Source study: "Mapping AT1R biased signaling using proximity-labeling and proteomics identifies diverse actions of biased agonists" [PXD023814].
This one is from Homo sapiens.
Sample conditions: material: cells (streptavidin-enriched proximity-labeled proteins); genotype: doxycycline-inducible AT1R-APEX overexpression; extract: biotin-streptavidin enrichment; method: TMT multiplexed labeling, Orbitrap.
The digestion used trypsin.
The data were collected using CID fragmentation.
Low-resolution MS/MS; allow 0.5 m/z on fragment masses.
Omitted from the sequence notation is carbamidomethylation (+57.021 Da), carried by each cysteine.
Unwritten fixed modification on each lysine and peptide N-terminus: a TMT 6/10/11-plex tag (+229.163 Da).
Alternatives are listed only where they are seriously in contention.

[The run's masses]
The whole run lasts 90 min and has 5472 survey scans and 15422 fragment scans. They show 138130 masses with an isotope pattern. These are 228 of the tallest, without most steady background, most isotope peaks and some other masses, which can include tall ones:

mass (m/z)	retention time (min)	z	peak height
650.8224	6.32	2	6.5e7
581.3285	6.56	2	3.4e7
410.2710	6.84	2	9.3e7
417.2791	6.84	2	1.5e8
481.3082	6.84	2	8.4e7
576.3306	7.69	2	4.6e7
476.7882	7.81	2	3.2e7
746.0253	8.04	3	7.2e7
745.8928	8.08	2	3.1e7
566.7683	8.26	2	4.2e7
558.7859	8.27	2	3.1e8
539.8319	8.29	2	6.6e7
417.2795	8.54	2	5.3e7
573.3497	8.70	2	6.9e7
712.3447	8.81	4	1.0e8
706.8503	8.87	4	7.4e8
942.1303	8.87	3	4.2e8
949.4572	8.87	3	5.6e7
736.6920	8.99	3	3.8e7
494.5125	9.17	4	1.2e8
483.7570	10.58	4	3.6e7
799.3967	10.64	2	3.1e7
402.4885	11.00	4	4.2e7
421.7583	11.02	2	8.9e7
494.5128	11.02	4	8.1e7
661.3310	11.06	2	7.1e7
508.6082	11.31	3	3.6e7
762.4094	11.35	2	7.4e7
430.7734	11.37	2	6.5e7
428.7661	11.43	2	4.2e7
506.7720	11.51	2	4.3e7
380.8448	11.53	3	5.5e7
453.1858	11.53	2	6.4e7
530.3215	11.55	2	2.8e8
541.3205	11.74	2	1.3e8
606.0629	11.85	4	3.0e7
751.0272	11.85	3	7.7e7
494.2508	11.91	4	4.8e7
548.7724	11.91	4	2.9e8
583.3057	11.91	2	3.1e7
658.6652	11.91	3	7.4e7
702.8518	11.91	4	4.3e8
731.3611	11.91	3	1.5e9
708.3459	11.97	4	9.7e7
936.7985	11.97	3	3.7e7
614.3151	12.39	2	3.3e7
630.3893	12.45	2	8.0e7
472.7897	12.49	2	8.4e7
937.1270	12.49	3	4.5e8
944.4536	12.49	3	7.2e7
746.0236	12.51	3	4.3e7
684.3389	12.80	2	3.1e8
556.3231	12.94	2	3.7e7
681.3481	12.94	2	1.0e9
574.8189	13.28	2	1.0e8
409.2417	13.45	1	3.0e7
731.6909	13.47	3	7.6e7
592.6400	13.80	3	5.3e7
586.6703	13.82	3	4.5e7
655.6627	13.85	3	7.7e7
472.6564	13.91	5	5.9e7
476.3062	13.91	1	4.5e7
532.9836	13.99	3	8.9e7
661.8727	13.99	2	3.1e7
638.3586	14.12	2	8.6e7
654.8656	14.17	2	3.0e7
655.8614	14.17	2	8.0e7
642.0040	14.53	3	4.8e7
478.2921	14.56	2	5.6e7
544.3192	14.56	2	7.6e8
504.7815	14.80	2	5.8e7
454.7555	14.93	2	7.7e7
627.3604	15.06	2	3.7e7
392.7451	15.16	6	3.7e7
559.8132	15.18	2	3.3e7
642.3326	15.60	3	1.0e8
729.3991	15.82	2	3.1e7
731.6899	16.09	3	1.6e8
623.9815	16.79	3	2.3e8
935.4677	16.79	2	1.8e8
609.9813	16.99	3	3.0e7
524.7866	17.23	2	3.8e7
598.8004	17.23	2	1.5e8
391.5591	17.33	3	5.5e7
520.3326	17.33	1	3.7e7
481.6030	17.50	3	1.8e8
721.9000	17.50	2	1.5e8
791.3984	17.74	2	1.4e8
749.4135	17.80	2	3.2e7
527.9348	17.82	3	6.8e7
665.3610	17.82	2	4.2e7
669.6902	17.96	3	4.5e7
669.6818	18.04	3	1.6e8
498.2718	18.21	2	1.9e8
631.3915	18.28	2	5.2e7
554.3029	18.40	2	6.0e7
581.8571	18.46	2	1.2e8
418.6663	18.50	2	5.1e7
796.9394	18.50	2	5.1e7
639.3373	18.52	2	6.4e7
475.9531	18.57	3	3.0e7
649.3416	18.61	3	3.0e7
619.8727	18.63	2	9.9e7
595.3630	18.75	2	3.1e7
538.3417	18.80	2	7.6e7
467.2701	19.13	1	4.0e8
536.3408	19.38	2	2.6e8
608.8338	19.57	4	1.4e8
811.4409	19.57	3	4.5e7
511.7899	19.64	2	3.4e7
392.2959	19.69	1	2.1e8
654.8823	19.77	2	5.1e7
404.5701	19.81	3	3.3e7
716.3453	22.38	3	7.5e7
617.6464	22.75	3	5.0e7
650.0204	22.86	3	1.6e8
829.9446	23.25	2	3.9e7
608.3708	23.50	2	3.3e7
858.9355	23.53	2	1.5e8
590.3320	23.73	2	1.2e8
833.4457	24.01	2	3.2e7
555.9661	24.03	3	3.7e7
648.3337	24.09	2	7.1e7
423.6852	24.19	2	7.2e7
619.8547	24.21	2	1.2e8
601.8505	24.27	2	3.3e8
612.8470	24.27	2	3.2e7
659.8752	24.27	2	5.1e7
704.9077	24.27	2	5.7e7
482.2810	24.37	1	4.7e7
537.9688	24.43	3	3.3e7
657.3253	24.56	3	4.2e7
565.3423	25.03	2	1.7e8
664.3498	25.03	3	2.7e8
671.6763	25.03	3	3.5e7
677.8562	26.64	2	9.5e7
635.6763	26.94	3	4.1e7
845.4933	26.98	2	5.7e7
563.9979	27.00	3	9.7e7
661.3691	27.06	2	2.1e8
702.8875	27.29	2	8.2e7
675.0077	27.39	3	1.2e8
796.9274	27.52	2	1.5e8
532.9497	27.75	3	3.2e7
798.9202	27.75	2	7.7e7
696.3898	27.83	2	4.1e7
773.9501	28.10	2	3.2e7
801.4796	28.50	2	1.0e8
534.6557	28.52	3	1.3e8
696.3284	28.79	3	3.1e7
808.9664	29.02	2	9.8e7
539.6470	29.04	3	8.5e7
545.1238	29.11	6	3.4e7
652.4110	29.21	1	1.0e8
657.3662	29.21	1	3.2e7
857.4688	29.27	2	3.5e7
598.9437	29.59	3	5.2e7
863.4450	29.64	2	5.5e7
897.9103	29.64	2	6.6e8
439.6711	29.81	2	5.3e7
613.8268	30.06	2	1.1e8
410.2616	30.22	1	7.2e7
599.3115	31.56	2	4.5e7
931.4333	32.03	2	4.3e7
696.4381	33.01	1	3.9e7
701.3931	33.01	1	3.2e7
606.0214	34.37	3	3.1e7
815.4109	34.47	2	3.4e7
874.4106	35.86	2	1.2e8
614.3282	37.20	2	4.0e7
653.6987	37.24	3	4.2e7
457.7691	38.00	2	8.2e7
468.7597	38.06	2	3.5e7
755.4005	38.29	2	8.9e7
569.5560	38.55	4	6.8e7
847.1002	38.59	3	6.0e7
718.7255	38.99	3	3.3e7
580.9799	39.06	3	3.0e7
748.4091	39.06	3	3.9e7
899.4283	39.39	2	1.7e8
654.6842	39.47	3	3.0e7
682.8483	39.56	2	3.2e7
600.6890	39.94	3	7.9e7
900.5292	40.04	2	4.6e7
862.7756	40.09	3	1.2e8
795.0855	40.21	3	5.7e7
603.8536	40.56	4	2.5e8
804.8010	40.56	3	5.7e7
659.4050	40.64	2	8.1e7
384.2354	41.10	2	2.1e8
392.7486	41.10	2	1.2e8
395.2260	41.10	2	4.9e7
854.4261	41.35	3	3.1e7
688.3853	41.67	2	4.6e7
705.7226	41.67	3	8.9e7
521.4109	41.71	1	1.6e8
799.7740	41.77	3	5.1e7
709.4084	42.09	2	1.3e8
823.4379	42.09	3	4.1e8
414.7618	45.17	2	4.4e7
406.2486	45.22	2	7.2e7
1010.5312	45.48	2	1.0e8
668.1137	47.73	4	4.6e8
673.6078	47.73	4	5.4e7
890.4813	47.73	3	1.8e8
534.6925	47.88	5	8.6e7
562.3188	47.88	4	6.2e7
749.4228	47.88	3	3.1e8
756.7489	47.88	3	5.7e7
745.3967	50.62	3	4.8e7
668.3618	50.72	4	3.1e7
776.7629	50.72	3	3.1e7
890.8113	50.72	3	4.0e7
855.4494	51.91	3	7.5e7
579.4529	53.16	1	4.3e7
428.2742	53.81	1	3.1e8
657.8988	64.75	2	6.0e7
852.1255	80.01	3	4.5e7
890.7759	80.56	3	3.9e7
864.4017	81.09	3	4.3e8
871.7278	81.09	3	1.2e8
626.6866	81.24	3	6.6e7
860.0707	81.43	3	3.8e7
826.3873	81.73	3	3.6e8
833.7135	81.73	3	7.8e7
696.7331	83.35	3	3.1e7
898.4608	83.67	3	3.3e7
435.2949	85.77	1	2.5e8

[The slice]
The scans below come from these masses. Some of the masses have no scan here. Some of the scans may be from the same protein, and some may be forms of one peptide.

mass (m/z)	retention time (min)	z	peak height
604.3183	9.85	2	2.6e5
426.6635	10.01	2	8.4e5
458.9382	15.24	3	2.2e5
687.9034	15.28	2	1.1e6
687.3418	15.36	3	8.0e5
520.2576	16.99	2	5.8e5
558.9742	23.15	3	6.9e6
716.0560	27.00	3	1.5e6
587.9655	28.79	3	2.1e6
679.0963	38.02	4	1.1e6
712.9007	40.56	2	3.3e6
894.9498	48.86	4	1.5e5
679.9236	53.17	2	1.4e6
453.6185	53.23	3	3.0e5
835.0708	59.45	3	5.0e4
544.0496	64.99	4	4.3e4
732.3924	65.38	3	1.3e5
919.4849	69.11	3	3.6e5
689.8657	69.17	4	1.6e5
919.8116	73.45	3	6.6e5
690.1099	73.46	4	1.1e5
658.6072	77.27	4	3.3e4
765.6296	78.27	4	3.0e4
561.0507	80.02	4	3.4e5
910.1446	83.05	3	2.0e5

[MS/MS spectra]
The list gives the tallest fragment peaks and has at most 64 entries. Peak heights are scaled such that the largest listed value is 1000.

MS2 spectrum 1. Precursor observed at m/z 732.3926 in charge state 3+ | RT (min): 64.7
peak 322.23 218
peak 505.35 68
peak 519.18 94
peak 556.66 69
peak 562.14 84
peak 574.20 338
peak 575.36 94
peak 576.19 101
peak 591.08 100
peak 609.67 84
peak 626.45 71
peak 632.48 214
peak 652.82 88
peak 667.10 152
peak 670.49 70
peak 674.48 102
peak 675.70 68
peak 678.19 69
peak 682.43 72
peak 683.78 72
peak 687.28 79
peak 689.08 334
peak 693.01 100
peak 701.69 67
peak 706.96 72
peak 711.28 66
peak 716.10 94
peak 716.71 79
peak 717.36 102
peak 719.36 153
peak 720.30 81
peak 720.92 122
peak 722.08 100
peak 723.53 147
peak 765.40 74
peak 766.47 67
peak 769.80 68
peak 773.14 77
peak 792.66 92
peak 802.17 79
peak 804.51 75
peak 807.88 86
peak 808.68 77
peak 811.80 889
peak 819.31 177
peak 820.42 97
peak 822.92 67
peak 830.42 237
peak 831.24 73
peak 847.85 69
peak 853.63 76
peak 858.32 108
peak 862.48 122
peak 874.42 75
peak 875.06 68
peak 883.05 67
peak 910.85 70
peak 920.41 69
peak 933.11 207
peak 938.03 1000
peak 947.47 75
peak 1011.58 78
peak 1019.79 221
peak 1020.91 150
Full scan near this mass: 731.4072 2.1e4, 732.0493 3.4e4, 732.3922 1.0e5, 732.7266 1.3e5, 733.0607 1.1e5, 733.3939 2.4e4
Labelled peaks: {"322.23": "y2 +FR", "819.31": "y7", "693.01": "y12++", "933.11": "y17++", "667.10": "b4", "576.19": "b9++", "632.48": "b10++ +I", "689.08": "b11++ +L", "820.42": "y7 M+1"}
First choice: TQDASGPELILPASIEFR + a sodium ion in place of a proton (+21.982 Da) (site open) - 35%

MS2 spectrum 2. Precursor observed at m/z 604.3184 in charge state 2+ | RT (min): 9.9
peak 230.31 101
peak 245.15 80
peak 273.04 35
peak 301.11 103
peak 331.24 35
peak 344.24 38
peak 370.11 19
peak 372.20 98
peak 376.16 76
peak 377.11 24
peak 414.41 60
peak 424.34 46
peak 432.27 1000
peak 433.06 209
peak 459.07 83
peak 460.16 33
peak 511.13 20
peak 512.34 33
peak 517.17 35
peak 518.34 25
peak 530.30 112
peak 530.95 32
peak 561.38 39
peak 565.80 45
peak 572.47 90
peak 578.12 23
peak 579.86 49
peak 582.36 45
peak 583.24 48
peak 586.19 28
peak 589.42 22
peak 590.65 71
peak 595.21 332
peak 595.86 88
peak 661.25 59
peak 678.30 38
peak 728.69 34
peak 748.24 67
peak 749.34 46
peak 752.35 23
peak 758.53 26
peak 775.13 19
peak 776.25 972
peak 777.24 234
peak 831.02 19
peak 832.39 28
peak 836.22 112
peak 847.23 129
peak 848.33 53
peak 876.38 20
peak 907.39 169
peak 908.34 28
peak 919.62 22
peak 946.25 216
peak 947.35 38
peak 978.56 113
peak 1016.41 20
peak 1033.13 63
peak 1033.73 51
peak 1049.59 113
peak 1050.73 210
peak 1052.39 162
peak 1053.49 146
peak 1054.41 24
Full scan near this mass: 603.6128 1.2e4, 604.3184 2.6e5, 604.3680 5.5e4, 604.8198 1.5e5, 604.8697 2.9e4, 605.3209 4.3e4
Labelled peaks: {"432.27": "y4", "678.30": "y6 +MD", "836.22": "y8 +SA", "907.39": "y9 +A", "301.11": "b1 +A", "372.20": "b2 +A", "459.07": "b3 +S", "530.30": "b4 +A", "776.25": "b6 +MD", "847.23": "b7 +A", "946.25": "b8 +V", "512.34": "b4-H2O", "273.04": "a1", "748.24": "a6", "595.21": "precursor-H2O++", "460.16": "b3 M+1", "777.24": "b6 M+1", "848.33": "b7 M+1", "908.34": "y9 M+1", "947.35": "b8 M+1"}
First choice: AASAMDAVSR - 99%

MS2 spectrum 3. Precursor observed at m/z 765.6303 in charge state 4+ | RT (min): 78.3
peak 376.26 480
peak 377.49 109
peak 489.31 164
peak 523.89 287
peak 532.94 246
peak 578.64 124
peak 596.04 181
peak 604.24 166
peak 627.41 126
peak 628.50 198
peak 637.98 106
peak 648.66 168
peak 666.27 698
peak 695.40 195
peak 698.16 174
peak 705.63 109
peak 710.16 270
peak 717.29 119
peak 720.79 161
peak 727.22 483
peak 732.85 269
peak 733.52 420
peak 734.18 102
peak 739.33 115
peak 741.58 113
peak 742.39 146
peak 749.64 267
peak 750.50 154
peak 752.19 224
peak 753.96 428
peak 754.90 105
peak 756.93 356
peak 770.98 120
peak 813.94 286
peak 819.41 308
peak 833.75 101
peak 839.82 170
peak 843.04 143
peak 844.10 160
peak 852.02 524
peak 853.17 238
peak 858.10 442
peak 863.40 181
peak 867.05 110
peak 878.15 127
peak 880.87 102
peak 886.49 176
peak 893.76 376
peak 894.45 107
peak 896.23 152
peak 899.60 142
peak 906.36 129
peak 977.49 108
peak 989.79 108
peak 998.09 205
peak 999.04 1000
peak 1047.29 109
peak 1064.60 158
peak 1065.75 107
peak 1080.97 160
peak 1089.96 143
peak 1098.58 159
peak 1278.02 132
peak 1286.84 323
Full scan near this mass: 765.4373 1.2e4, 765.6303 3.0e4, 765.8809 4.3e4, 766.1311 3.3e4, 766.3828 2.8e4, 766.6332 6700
Labelled peaks: {"376.26": "y1 +K", "489.31": "y2 +I", "604.24": "y3 +D", "733.52": "y4 +E", "666.27": "y9++", "893.76": "y13++", "863.40": "b5", "977.49": "b6 +N", "1064.60": "b7 +S", "998.09": "b15++", "1098.58": "b17++ +NS", "1065.75": "b7 M+1"}
First choice: LDEYLNSPLPDEIDENSMEDIK + a sodium ion in place of a proton (+21.982 Da) (site open) - 90%

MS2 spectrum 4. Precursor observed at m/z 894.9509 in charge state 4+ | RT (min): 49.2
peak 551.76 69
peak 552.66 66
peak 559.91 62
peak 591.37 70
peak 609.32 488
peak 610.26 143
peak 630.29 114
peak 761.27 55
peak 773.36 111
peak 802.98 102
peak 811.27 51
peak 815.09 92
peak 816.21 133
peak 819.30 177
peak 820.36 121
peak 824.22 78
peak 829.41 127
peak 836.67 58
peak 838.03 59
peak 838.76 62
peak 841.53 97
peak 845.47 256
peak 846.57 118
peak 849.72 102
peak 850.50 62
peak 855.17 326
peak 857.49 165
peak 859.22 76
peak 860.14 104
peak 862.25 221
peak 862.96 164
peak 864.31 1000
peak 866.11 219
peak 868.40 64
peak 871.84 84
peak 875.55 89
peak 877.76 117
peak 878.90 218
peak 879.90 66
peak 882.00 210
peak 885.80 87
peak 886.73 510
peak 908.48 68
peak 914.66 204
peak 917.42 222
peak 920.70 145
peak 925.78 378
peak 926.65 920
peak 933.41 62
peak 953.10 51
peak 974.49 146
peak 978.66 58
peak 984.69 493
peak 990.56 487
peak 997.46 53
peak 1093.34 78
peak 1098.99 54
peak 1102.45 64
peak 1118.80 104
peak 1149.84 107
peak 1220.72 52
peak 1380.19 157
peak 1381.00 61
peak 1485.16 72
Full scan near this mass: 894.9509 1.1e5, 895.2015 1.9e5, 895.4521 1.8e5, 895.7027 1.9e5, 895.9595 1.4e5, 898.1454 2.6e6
Labelled peaks: {"609.32": "y5", "819.30": "y7 +PI", "864.31": "y15++", "914.66": "y16++ +T", "978.66": "y17++ +Q", "630.29": "b4", "875.55": "b7 +STG", "1102.45": "b9 +NL", "925.78": "b15++", "974.49": "b16++ +P", "1149.84": "b19++ +PPR", "591.37": "y5-H2O", "855.17": "y15-H2O++", "857.49": "b7-H2O", "610.26": "y5 M+1"}
First choice: ITSVSTGNLCTEEQTPPPRPEAYPIPTQTY - 90%

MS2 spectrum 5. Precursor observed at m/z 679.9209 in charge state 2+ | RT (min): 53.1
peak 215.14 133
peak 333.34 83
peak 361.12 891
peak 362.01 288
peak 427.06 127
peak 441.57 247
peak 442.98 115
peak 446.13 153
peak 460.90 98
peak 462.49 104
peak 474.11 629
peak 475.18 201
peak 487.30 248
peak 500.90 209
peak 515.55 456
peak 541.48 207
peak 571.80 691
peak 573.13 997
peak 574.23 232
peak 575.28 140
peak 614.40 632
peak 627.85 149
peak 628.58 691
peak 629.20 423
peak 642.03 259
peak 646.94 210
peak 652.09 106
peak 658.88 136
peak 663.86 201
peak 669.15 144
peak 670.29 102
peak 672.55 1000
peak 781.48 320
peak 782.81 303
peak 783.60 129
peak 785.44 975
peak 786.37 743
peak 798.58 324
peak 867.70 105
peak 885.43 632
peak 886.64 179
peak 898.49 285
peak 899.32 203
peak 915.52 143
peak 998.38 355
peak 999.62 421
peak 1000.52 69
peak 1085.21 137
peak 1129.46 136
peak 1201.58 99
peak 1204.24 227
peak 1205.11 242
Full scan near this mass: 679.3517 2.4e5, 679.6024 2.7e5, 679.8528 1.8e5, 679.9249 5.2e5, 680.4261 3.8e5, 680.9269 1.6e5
Labelled peaks: {"574.23": "y5", "786.37": "y7 +VL", "885.43": "y8 +V", "998.38": "y9 +L", "361.12": "b1 +M", "474.11": "b2 +L", "573.13": "b3 +V", "785.44": "b5 +VL", "898.49": "b6 +L", "446.13": "a2", "362.01": "b1 M+1", "475.18": "b2 M+1", "899.32": "b6 M+1"}
First choice: MLVVLLQGTR - 99%

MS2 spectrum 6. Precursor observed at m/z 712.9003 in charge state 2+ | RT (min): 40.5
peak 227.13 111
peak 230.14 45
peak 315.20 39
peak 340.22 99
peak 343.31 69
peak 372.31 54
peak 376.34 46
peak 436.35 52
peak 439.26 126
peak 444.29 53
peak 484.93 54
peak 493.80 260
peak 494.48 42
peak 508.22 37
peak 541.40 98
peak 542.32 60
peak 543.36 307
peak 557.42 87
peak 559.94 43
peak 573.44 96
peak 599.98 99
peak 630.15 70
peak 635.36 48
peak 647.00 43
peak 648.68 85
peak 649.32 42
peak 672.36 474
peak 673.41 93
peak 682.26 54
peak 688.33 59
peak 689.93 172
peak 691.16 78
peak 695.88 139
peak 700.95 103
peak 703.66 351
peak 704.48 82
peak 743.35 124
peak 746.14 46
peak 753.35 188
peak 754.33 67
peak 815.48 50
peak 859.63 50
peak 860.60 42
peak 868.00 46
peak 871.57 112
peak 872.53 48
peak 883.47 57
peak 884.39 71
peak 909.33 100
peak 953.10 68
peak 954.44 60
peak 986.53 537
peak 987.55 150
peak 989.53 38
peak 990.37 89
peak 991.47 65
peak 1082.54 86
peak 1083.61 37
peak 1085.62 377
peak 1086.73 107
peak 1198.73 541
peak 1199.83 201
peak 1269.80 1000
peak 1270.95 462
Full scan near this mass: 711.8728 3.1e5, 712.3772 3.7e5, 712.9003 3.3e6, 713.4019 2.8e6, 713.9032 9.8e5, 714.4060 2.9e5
Labelled peaks: {"227.13": "y2 +AH", "340.22": "y3 +L", "439.26": "y4 +V", "682.26": "y6 +QD", "753.35": "y7 +A", "1082.54": "y10 +TLD", "343.31": "b1 +I", "444.29": "b2 +T", "557.42": "b3 +L", "672.36": "b4 +D", "743.35": "b5 +A", "871.57": "b6 +Q", "986.53": "b7 +D", "1085.62": "b8 +V", "1198.73": "b9 +L", "1269.80": "b10 +A", "315.20": "a1", "703.66": "precursor-H2O++", "673.41": "b4 M+1", "754.33": "y7 M+1", "872.53": "b6 M+1", "987.55": "b7 M+1", "1083.61": "y10 M+1", "1086.73": "b8 M+1", "1199.83": "b9 M+1", "1270.95": "b10 M+1"}
First choice: ITLDAQDVLAH - 99%

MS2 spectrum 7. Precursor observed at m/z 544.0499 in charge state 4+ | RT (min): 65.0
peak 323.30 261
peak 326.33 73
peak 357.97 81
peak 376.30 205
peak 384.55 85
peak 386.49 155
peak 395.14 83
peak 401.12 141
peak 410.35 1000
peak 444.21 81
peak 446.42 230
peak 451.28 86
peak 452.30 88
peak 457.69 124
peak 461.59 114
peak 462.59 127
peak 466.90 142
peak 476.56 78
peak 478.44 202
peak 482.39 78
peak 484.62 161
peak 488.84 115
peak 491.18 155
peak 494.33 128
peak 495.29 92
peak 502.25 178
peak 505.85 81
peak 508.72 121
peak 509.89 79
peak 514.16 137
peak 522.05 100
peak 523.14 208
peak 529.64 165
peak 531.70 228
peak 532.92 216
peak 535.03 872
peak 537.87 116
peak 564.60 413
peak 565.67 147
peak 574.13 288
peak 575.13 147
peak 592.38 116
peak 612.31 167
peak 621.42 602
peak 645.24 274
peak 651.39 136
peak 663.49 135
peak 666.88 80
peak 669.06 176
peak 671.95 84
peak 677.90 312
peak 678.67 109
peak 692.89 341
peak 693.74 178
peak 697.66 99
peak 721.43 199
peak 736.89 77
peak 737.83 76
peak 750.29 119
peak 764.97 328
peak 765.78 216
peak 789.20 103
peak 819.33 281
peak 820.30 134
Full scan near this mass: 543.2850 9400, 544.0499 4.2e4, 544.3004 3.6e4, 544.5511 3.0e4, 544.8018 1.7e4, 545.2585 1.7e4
Labelled peaks: {"451.28": "y3 +EFR", "651.39": "y5 +SI", "326.33": "y5++", "819.33": "y7 +PA", "410.35": "y7++", "523.14": "y9++ +IL", "692.89": "y12++ +PEL", "721.43": "y13++ +G", "764.97": "y14++ +S", "574.13": "b3 +TQD", "645.24": "b4 +A", "789.20": "b6 +SG", "564.60": "b9++ +PEL", "621.42": "b10++ +I", "677.90": "b11++ +L", "820.30": "y7 M+1"}
First choice: TQDASGPELILPASIEFR - 99%

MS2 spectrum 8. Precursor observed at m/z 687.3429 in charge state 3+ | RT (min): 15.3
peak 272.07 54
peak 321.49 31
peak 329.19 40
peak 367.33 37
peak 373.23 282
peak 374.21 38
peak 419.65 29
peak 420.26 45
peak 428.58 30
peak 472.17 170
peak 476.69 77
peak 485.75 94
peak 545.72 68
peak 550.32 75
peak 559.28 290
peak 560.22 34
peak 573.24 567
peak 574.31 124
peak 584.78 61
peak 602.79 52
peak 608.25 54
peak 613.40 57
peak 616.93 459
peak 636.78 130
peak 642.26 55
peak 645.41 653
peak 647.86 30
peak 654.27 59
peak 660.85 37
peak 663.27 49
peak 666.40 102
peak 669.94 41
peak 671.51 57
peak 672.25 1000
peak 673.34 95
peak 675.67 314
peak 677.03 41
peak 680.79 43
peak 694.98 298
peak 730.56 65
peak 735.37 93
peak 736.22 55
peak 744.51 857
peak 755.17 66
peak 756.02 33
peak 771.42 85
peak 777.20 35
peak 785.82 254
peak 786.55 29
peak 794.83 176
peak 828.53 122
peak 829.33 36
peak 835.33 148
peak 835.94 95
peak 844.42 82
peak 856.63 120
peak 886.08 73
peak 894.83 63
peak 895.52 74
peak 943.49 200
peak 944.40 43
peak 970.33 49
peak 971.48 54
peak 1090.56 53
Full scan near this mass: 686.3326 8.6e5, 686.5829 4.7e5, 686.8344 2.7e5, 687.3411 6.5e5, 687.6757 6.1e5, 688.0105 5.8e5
Labelled peaks: {"272.07": "y2 +PR", "373.23": "y3 +T", "472.17": "y4 +V", "573.24": "y5 +T", "672.25": "y6 +V", "771.42": "y7 +V", "828.53": "y8 +G", "1090.56": "y10 +M(ox)D", "545.72": "y10++", "602.79": "y11++ +N", "367.33": "b1 +H", "642.26": "b3 +CD", "856.63": "b5 +LT", "970.33": "b6 +N", "485.75": "b6++", "559.28": "b7++ +M(ox)", "616.93": "b8++ +D", "645.41": "b9++ +G", "694.98": "b10++ +V", "744.51": "b11++ +V", "794.83": "b12++ +T", "844.42": "b13++ +V", "735.37": "b11-H2O++", "785.82": "b12-H2O++", "835.33": "b13-H2O++", "943.49": "y9 or b15++", "374.21": "y3 M+1", "574.31": "y5 M+1", "673.34": "y6 M+1", "829.33": "y8 M+1"}
First choice: HCDLTNM(ox)DGVVTVTPR - 99%

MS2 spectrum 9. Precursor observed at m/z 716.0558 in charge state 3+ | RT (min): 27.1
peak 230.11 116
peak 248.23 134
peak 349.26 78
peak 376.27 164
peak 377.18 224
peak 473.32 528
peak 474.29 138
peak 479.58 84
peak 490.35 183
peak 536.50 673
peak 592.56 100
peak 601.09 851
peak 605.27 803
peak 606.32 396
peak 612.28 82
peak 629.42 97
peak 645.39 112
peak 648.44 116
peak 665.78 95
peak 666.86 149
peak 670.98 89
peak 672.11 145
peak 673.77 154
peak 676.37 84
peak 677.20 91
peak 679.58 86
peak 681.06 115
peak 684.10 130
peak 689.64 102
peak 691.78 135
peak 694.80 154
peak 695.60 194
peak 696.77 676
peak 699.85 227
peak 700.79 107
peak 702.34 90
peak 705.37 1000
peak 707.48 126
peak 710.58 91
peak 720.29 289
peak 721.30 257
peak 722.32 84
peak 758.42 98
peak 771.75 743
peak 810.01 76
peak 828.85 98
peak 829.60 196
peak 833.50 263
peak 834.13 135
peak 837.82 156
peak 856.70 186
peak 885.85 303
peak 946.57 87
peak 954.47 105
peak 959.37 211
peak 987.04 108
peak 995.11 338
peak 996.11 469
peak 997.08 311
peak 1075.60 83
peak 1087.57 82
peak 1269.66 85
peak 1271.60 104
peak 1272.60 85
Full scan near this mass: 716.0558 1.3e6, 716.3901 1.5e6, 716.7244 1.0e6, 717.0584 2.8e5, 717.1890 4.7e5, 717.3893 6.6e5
Labelled peaks: {"376.27": "y1 +K", "473.32": "y2 +P", "629.42": "y3 +R", "536.50": "y7++", "601.09": "y8++ +E", "771.75": "y11++ +DPE", "377.18": "b1 +F", "490.35": "b2 +L", "605.27": "b3 +D", "720.29": "b4 +D", "946.57": "b6 +PE", "1075.60": "b7 +E", "695.60": "b10++ +NSL", "702.34": "b4-H2O", "349.26": "a1", "885.85": "b13++ or y13++", "474.29": "y2 M+1", "606.32": "b3 M+1"}
First choice: FLDDPEENSLQRPK - 99%

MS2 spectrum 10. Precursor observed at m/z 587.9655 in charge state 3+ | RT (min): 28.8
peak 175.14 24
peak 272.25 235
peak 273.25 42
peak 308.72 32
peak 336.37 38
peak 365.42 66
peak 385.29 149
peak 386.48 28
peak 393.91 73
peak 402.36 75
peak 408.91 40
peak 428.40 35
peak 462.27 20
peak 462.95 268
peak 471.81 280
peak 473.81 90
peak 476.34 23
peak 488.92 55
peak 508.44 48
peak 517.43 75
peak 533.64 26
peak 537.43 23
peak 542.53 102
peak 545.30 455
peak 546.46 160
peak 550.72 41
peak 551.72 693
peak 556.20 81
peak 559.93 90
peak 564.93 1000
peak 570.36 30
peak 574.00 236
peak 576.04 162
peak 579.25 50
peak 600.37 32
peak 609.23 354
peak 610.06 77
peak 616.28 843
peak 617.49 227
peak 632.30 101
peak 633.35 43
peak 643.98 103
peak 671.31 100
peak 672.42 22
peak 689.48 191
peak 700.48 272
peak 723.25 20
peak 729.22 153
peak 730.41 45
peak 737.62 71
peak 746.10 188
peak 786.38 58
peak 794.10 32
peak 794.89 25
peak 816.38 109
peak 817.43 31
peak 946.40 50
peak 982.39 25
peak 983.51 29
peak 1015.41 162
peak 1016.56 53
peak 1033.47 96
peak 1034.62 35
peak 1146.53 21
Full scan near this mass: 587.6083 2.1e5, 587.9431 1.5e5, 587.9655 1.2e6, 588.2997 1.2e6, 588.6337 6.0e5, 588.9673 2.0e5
Labelled peaks: {"175.14": "y1 +R", "272.25": "y2 +P", "385.29": "y3 +L", "545.30": "y4 +C", "616.28": "y5 +A", "308.72": "y5++", "729.22": "y6 +I", "365.42": "y6++", "816.38": "y7 +S", "408.91": "y7++", "488.92": "y8++ +C", "542.53": "b3 +LQA", "671.31": "b4 +E", "786.38": "b5 +D", "946.40": "b6 +C", "473.81": "b6++", "1033.47": "b7 +S", "517.43": "b7++", "1146.53": "b8 +I", "574.00": "b8++", "609.23": "b9++ +A", "689.48": "b10++ +C", "746.10": "b11++ +L", "1015.41": "b7-H2O", "564.93": "b8-H2O++", "600.37": "b9-H2O++", "386.48": "y3 M+1", "672.42": "b4 M+1", "730.41": "y6 M+1", "817.43": "y7 M+1", "1016.56": "b7-H2O M+1", "1034.62": "b7 M+1"}
First choice: LQAEDCSIACLPR - 99%

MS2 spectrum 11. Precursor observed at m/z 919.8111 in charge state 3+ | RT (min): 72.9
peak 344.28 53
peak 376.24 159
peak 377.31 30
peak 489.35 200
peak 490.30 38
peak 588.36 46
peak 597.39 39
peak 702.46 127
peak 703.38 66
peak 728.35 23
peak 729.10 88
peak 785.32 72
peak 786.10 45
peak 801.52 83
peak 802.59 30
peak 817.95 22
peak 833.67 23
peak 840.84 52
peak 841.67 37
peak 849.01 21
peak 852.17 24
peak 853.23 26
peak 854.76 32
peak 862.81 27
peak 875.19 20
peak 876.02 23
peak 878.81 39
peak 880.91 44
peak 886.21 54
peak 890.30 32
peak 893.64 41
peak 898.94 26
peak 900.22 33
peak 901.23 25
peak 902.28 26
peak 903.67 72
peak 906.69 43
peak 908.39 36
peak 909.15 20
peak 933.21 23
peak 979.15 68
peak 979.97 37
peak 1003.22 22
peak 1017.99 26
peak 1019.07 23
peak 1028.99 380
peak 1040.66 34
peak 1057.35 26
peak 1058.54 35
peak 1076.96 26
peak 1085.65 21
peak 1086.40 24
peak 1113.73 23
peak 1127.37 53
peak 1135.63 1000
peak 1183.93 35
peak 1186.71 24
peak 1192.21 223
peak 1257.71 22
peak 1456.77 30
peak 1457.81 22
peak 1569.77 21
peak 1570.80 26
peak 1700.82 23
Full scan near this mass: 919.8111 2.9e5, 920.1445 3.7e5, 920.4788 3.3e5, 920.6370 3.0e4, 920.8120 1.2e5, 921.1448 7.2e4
Labelled peaks: {"376.24": "y1 +K", "489.35": "y2 +L", "588.36": "y3 +V", "702.46": "y4 +N", "801.52": "y5 +V", "344.28": "b1 +N", "597.39": "b4 +PGV", "1456.77": "b13", "729.10": "b13++", "1569.77": "b14 +L", "785.32": "b14++", "1700.82": "b15 +M", "1085.65": "b19++", "1040.66": "y7-NH3", "377.31": "y1 M+1", "490.30": "y2 M+1", "703.38": "y4 M+1", "802.59": "y5 M+1", "1457.81": "b13 M+1"}
First choice: NPGVGN(deam)GDDEAAELMQQVNVLK - 95%

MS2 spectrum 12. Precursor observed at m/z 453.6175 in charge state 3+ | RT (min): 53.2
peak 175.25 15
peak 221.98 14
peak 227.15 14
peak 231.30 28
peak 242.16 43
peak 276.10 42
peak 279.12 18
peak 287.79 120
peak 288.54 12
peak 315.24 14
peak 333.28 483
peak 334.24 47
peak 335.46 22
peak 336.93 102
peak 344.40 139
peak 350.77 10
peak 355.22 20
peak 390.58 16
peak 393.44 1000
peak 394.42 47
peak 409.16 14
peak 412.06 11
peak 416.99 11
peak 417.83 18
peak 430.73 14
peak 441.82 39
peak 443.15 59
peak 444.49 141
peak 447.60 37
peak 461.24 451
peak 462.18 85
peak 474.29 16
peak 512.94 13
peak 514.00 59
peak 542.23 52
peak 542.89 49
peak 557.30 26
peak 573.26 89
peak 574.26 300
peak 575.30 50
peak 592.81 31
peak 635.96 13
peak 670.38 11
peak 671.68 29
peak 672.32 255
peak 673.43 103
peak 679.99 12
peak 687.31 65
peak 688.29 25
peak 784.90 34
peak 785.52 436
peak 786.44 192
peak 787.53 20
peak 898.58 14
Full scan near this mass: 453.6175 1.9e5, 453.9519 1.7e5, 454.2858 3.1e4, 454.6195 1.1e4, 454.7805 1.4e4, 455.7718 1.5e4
The same neutral mass as scan 5, in a different charge state and at about the same time. Recurring here: scan 5's b3, b5, b6 and y5.
Labelled peaks: {"276.10": "y2 +TR", "333.28": "y3 +G", "461.24": "y4 +Q", "231.30": "y4++", "574.26": "y5 +L", "287.79": "y5++", "687.31": "y6 +L", "344.40": "y6++", "573.26": "b3 +MLV", "672.32": "b4 +V", "336.93": "b4++", "785.52": "b5 +L", "393.44": "b5++", "898.58": "b6 +L", "514.00": "b7++ +Q", "542.23": "b8++ +G", "592.81": "b9++ +T", "557.30": "y5-NH3", "447.60": "precursor-H2O+++", "462.18": "y4 M+1", "575.30": "y5 M+1", "673.43": "b4 M+1", "688.29": "y6 M+1"}
First choice: MLVVLLQGTR - 99%

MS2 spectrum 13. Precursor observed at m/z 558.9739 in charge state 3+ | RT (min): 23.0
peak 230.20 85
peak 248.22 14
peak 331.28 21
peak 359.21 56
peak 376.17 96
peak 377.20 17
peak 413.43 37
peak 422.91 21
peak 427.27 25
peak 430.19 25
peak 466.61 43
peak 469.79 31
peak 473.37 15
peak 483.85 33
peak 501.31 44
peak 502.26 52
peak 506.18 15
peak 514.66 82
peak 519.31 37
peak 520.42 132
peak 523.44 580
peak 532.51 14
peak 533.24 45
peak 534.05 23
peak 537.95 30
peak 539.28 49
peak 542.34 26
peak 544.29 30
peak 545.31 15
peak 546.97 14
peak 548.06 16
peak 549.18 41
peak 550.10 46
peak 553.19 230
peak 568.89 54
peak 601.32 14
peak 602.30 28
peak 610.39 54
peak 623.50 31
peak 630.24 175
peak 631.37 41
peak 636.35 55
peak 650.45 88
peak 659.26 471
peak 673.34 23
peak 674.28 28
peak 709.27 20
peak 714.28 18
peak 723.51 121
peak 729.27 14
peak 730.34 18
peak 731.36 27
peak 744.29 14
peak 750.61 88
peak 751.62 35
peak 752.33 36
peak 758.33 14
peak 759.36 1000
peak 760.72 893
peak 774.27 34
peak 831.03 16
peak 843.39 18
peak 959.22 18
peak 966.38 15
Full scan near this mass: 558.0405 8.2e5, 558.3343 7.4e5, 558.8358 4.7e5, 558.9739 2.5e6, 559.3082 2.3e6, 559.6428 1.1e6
Labelled peaks: no ion series assigned
First choice: no peptide assigned

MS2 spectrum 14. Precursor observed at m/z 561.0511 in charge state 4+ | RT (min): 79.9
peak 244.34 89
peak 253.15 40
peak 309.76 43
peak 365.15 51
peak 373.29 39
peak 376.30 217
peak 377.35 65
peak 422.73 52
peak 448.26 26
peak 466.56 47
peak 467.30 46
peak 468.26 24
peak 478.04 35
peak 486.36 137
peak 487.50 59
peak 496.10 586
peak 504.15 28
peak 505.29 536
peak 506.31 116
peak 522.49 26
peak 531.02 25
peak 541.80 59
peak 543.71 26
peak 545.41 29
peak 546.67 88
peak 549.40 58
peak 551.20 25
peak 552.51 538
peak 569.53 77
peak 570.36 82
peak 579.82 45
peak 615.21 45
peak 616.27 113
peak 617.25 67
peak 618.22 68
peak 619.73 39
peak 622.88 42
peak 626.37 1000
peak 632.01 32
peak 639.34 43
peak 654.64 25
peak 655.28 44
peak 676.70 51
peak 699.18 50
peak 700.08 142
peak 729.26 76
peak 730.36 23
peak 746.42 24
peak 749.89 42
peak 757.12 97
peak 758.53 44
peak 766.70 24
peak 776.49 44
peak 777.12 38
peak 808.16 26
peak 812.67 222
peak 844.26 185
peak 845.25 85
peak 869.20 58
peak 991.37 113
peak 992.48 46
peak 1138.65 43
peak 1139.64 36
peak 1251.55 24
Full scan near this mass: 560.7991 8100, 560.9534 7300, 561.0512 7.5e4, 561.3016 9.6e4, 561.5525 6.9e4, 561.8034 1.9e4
Labelled peaks: {"376.30": "y1 +K", "505.29": "y2 +E", "618.22": "y3 +I", "552.51": "y8++", "699.18": "y10++ +FF", "757.12": "y11++ +D", "616.27": "b4", "729.26": "b5 +L", "844.26": "b6 +D", "991.37": "b7 +F", "1138.65": "b8 +F", "1251.55": "b9 +I", "812.67": "b13++", "496.10": "b7++ or y7++", "377.35": "y1 M+1", "506.31": "y2 M+1", "730.36": "b5 M+1", "845.25": "b6 M+1", "992.48": "b7 M+1", "1139.64": "b8 M+1"}
First choice: GVDDLDFFIGDEAIEK - 99%

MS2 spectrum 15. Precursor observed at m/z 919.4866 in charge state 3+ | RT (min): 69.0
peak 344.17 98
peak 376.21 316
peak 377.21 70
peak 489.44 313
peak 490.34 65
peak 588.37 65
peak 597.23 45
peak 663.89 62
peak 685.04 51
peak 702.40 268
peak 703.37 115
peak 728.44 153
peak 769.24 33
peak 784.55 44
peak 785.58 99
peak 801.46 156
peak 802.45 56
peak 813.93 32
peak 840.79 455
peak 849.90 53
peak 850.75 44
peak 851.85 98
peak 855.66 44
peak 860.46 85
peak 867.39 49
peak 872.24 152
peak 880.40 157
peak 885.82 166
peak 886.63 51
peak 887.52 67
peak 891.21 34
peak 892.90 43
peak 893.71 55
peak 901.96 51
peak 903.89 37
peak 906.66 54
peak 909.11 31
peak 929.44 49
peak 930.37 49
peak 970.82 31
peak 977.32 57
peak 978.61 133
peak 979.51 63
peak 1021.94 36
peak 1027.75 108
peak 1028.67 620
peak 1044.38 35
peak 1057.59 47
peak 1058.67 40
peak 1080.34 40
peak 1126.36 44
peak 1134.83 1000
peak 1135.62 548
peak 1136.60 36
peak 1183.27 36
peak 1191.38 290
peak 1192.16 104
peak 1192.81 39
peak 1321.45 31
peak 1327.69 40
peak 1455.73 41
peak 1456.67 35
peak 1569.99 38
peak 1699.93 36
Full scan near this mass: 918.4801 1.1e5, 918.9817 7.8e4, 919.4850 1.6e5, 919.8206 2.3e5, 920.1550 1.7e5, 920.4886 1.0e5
Compared with scan 11, this peptide measures about 0.97 Da lighter. Shared peaks include scan 11's b1, b4, y1, y2, y3, y4 and y5.
Labelled peaks: {"376.21": "y1 +K", "489.44": "y2 +L", "588.37": "y3 +V", "702.40": "y4 +N", "801.46": "y5 +V", "929.44": "y6 +Q", "1057.59": "y7 +Q", "851.85": "y13++", "909.11": "y14++ +D", "344.17": "b1 +N", "597.23": "b4 +PGV", "663.89": "b12++", "1455.73": "b13 +E", "728.44": "b13++", "978.61": "b17++", "1027.75": "b18++ +V", "1134.83": "b20++ +NV", "1191.38": "b21++ +L", "784.55": "y5-NH3", "377.21": "y1 M+1", "490.34": "y2 M+1", "703.37": "y4 M+1", "802.45": "y5 M+1", "1058.67": "y7 M+1", "1456.67": "b13 M+1"}
First choice: NPGVGNGDDEAAELMQQVNVLK - 99%

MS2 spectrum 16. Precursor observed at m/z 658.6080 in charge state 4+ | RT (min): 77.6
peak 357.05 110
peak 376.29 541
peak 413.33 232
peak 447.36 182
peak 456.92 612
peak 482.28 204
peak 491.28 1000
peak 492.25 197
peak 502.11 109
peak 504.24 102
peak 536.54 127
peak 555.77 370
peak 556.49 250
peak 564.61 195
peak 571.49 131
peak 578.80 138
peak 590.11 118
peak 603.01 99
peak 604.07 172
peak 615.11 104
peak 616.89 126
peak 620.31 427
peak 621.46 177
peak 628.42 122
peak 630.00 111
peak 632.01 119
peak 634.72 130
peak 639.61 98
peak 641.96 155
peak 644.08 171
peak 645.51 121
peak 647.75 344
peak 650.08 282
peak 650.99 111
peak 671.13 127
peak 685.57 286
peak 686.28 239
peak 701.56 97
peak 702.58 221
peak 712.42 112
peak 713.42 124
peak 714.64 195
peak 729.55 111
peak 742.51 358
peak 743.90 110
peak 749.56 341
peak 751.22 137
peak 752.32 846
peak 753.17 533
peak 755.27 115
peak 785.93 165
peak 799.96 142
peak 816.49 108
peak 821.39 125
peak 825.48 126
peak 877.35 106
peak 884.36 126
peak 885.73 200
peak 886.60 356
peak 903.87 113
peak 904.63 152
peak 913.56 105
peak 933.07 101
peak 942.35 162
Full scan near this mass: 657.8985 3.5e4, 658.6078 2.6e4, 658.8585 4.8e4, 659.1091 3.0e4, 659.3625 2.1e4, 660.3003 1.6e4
Labelled peaks: {"376.29": "y1 +K", "491.28": "y2 +D", "620.31": "y3 +E", "749.56": "y4 +E", "752.32": "y11++", "903.87": "y14++ +SSE", "712.42": "b5", "825.48": "b6 +L", "885.73": "b15++", "492.25": "y2 M+1", "621.46": "y3 M+1"}
First choice: IIANALSSEPACLAEIEEDK - 90%

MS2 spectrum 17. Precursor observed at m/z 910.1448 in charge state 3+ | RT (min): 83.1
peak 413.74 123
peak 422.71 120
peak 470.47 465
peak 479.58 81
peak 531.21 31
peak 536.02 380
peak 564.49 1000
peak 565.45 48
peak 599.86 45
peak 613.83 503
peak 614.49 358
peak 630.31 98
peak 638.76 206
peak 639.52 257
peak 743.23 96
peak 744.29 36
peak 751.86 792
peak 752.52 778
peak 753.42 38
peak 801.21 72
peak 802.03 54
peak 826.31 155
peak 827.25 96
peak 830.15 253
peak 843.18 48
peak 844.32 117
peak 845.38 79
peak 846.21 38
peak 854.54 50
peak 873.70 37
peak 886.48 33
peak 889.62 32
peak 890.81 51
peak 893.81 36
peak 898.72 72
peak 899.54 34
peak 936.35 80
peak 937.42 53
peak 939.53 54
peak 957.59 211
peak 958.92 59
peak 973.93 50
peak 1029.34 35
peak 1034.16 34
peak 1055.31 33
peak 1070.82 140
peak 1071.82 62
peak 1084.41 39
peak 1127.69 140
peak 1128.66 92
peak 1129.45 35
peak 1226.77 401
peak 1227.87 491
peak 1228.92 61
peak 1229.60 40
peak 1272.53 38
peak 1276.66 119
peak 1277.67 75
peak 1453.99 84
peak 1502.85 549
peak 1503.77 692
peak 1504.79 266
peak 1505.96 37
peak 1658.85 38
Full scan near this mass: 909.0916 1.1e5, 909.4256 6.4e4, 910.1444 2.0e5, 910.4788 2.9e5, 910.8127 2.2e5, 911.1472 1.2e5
Labelled peaks: {"936.35": "y8", "1276.66": "y11 +PGW", "638.76": "y11++", "1502.85": "y13 +PE", "751.86": "y13++", "1658.85": "y15 +GV", "830.15": "y15++", "886.48": "y16++ +I", "531.21": "b3 +EGD", "630.31": "b4 +V", "844.32": "b6 +IT", "422.71": "b6++", "957.59": "b7 +I", "479.58": "b7++", "1070.82": "b8 +I", "536.02": "b8++", "1127.69": "b9 +G", "564.49": "b9++", "1226.77": "b10 +V", "613.83": "b10++", "826.31": "b6-H2O", "939.53": "b7-H2O", "827.25": "b6-H2O M+1", "845.38": "b6 M+1", "937.42": "y8 M+1", "1071.82": "b8 M+1", "1128.66": "b9 M+1"}
First choice: EGDVITIIGVPEPGWFEGELEGR - 90%

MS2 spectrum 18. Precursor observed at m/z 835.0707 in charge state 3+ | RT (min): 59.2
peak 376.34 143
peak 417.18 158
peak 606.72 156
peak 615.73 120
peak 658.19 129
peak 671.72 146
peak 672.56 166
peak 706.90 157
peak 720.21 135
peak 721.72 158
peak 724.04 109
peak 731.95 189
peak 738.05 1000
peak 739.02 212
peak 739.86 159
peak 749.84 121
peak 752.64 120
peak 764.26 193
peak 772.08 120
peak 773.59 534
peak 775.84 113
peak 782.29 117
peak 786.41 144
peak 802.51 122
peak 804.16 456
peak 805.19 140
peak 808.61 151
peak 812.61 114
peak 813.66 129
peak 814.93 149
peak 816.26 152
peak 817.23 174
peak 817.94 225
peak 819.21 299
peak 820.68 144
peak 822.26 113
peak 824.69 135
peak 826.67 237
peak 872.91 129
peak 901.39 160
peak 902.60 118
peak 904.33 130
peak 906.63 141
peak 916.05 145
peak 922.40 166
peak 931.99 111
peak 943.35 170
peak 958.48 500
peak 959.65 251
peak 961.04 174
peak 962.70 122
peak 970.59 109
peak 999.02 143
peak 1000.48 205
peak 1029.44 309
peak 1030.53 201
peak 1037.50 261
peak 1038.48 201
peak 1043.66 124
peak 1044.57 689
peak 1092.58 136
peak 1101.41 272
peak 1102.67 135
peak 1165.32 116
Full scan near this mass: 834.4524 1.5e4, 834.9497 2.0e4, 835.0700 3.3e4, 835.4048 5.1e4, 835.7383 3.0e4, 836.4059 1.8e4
Labelled peaks: {"417.18": "y3 +LER", "658.19": "y5 +QL", "901.39": "y7 +EN", "958.48": "y8 +G", "1029.44": "y9 +A", "826.67": "y14++", "672.56": "b9++", "738.05": "b10++ +M", "773.59": "b11++ +A", "1165.32": "b18++", "959.65": "y8 M+1", "1030.53": "y9 M+1"}
First choice: LCYDAFTENMAGENQLLER - 90%

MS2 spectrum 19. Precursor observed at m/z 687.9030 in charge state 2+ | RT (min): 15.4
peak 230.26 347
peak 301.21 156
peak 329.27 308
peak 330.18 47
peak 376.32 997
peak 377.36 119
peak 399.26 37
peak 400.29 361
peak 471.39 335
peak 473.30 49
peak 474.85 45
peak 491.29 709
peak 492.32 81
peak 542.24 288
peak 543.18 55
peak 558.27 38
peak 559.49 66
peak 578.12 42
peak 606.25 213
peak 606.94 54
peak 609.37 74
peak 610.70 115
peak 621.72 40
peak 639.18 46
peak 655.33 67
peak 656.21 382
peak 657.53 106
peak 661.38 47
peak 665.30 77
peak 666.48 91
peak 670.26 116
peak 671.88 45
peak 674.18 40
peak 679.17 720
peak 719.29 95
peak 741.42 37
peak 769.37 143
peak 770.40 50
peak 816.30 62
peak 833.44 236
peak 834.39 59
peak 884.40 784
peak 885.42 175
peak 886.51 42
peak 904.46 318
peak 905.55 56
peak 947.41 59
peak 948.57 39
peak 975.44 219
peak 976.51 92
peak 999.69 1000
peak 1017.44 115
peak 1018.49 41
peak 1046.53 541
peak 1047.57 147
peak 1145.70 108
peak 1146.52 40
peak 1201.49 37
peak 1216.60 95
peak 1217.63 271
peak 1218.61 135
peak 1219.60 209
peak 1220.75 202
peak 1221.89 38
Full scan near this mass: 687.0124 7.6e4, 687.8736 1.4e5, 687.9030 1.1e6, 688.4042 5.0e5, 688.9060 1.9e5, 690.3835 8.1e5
Labelled peaks: {"376.32": "y1 +K", "491.29": "y2 +D", "606.25": "y3 +D", "719.29": "y4 +I", "833.44": "y5 +N", "904.46": "y6 +A", "975.44": "y7 +A", "1046.53": "y8 +A", "329.27": "b1 +V", "400.29": "b2 +A", "471.39": "b3 +A", "542.24": "b4 +A", "656.21": "b5 +N", "769.37": "b6 +I", "884.40": "b7 +D", "999.69": "b8 +D", "473.30": "y2-H2O", "816.30": "y5-NH3", "301.21": "a1", "741.42": "a6", "679.17": "precursor-H2O++", "377.36": "y1 M+1", "492.32": "y2 M+1", "543.18": "b4 M+1", "770.40": "b6 M+1", "834.39": "y5 M+1", "885.42": "b7 M+1", "905.55": "y6 M+1", "976.51": "y7 M+1", "1047.57": "y8 M+1"}
First choice: VAAANIDDK - 99%

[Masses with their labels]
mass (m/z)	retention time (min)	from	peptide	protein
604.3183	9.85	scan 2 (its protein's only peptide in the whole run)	AASAMDAVSR	PPP6R2 (rests on one peptide)
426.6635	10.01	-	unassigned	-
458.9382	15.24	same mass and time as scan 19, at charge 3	VAAANIDDK	PDLIM3 (or a close relative)
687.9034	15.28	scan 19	VAAANIDDK	PDLIM3 (or a close relative)
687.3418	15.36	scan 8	HCDLTNM(ox)DGVVTVTPR	AFDN
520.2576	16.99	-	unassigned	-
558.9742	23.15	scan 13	unassigned	-
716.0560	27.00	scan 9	FLDDPEENSLQRPK	AFDN
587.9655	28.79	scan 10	LQAEDCSIACLPR	PTPRK
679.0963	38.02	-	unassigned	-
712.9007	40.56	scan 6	ITLDAQDVLAH	AFDN
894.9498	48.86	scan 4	ITSVSTGNLCTEEQTPPPRPEAYPIPTQTY	AFDN
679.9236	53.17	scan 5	MLVVLLQGTR	ANXA6
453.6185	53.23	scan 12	MLVVLLQGTR	ANXA6
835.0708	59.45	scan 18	LCYDAFTENMAGENQLLER	PRKDC
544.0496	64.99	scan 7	TQDASGPELILPASIEFR	AFDN
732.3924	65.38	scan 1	TQDASGPELILPASIEFR + a sodium ion in place of a proton (+21.982 Da) (site open) (only a guess)	AFDN, if the peptide is right
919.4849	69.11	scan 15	NPGVGNGDDEAAELMQQVNVLK	MAPRE1
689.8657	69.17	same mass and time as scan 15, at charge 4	NPGVGNGDDEAAELMQQVNVLK	MAPRE1
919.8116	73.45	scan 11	NPGVGN(deam)GDDEAAELMQQVNVLK	MAPRE1
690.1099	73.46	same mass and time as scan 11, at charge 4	NPGVGN(deam)GDDEAAELMQQVNVLK	MAPRE1
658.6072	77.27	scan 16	IIANALSSEPACLAEIEEDK	PRKDC
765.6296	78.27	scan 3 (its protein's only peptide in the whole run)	LDEYLNSPLPDEIDENSMEDIK and a sodium ion in place of a proton (+21.982 Da), position not fixed by the fragments	CLIC4 (rests on one peptide)
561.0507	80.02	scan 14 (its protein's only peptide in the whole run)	GVDDLDFFIGDEAIEK	ACTR3 (rests on one peptide)
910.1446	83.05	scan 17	EGDVITIIGVPEPGWFEGELEGR	DNMBP

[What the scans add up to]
- Scans 4, 6, 7, 8 and 9: 5 peptides of Afadin (AFDN, P55196). These scans cover residues 449-464, 591-608, 711-721, 745-758 and 1197-1226 of its 1824 residues. Scan 1 may belong here too.
- Scans 16 and 18: 2 peptides of DNA-dependent protein kinase catalytic subunit (PRKDC, P78527). These scans cover residues 1918-1936 and 3336-3355 of its 4128 residues.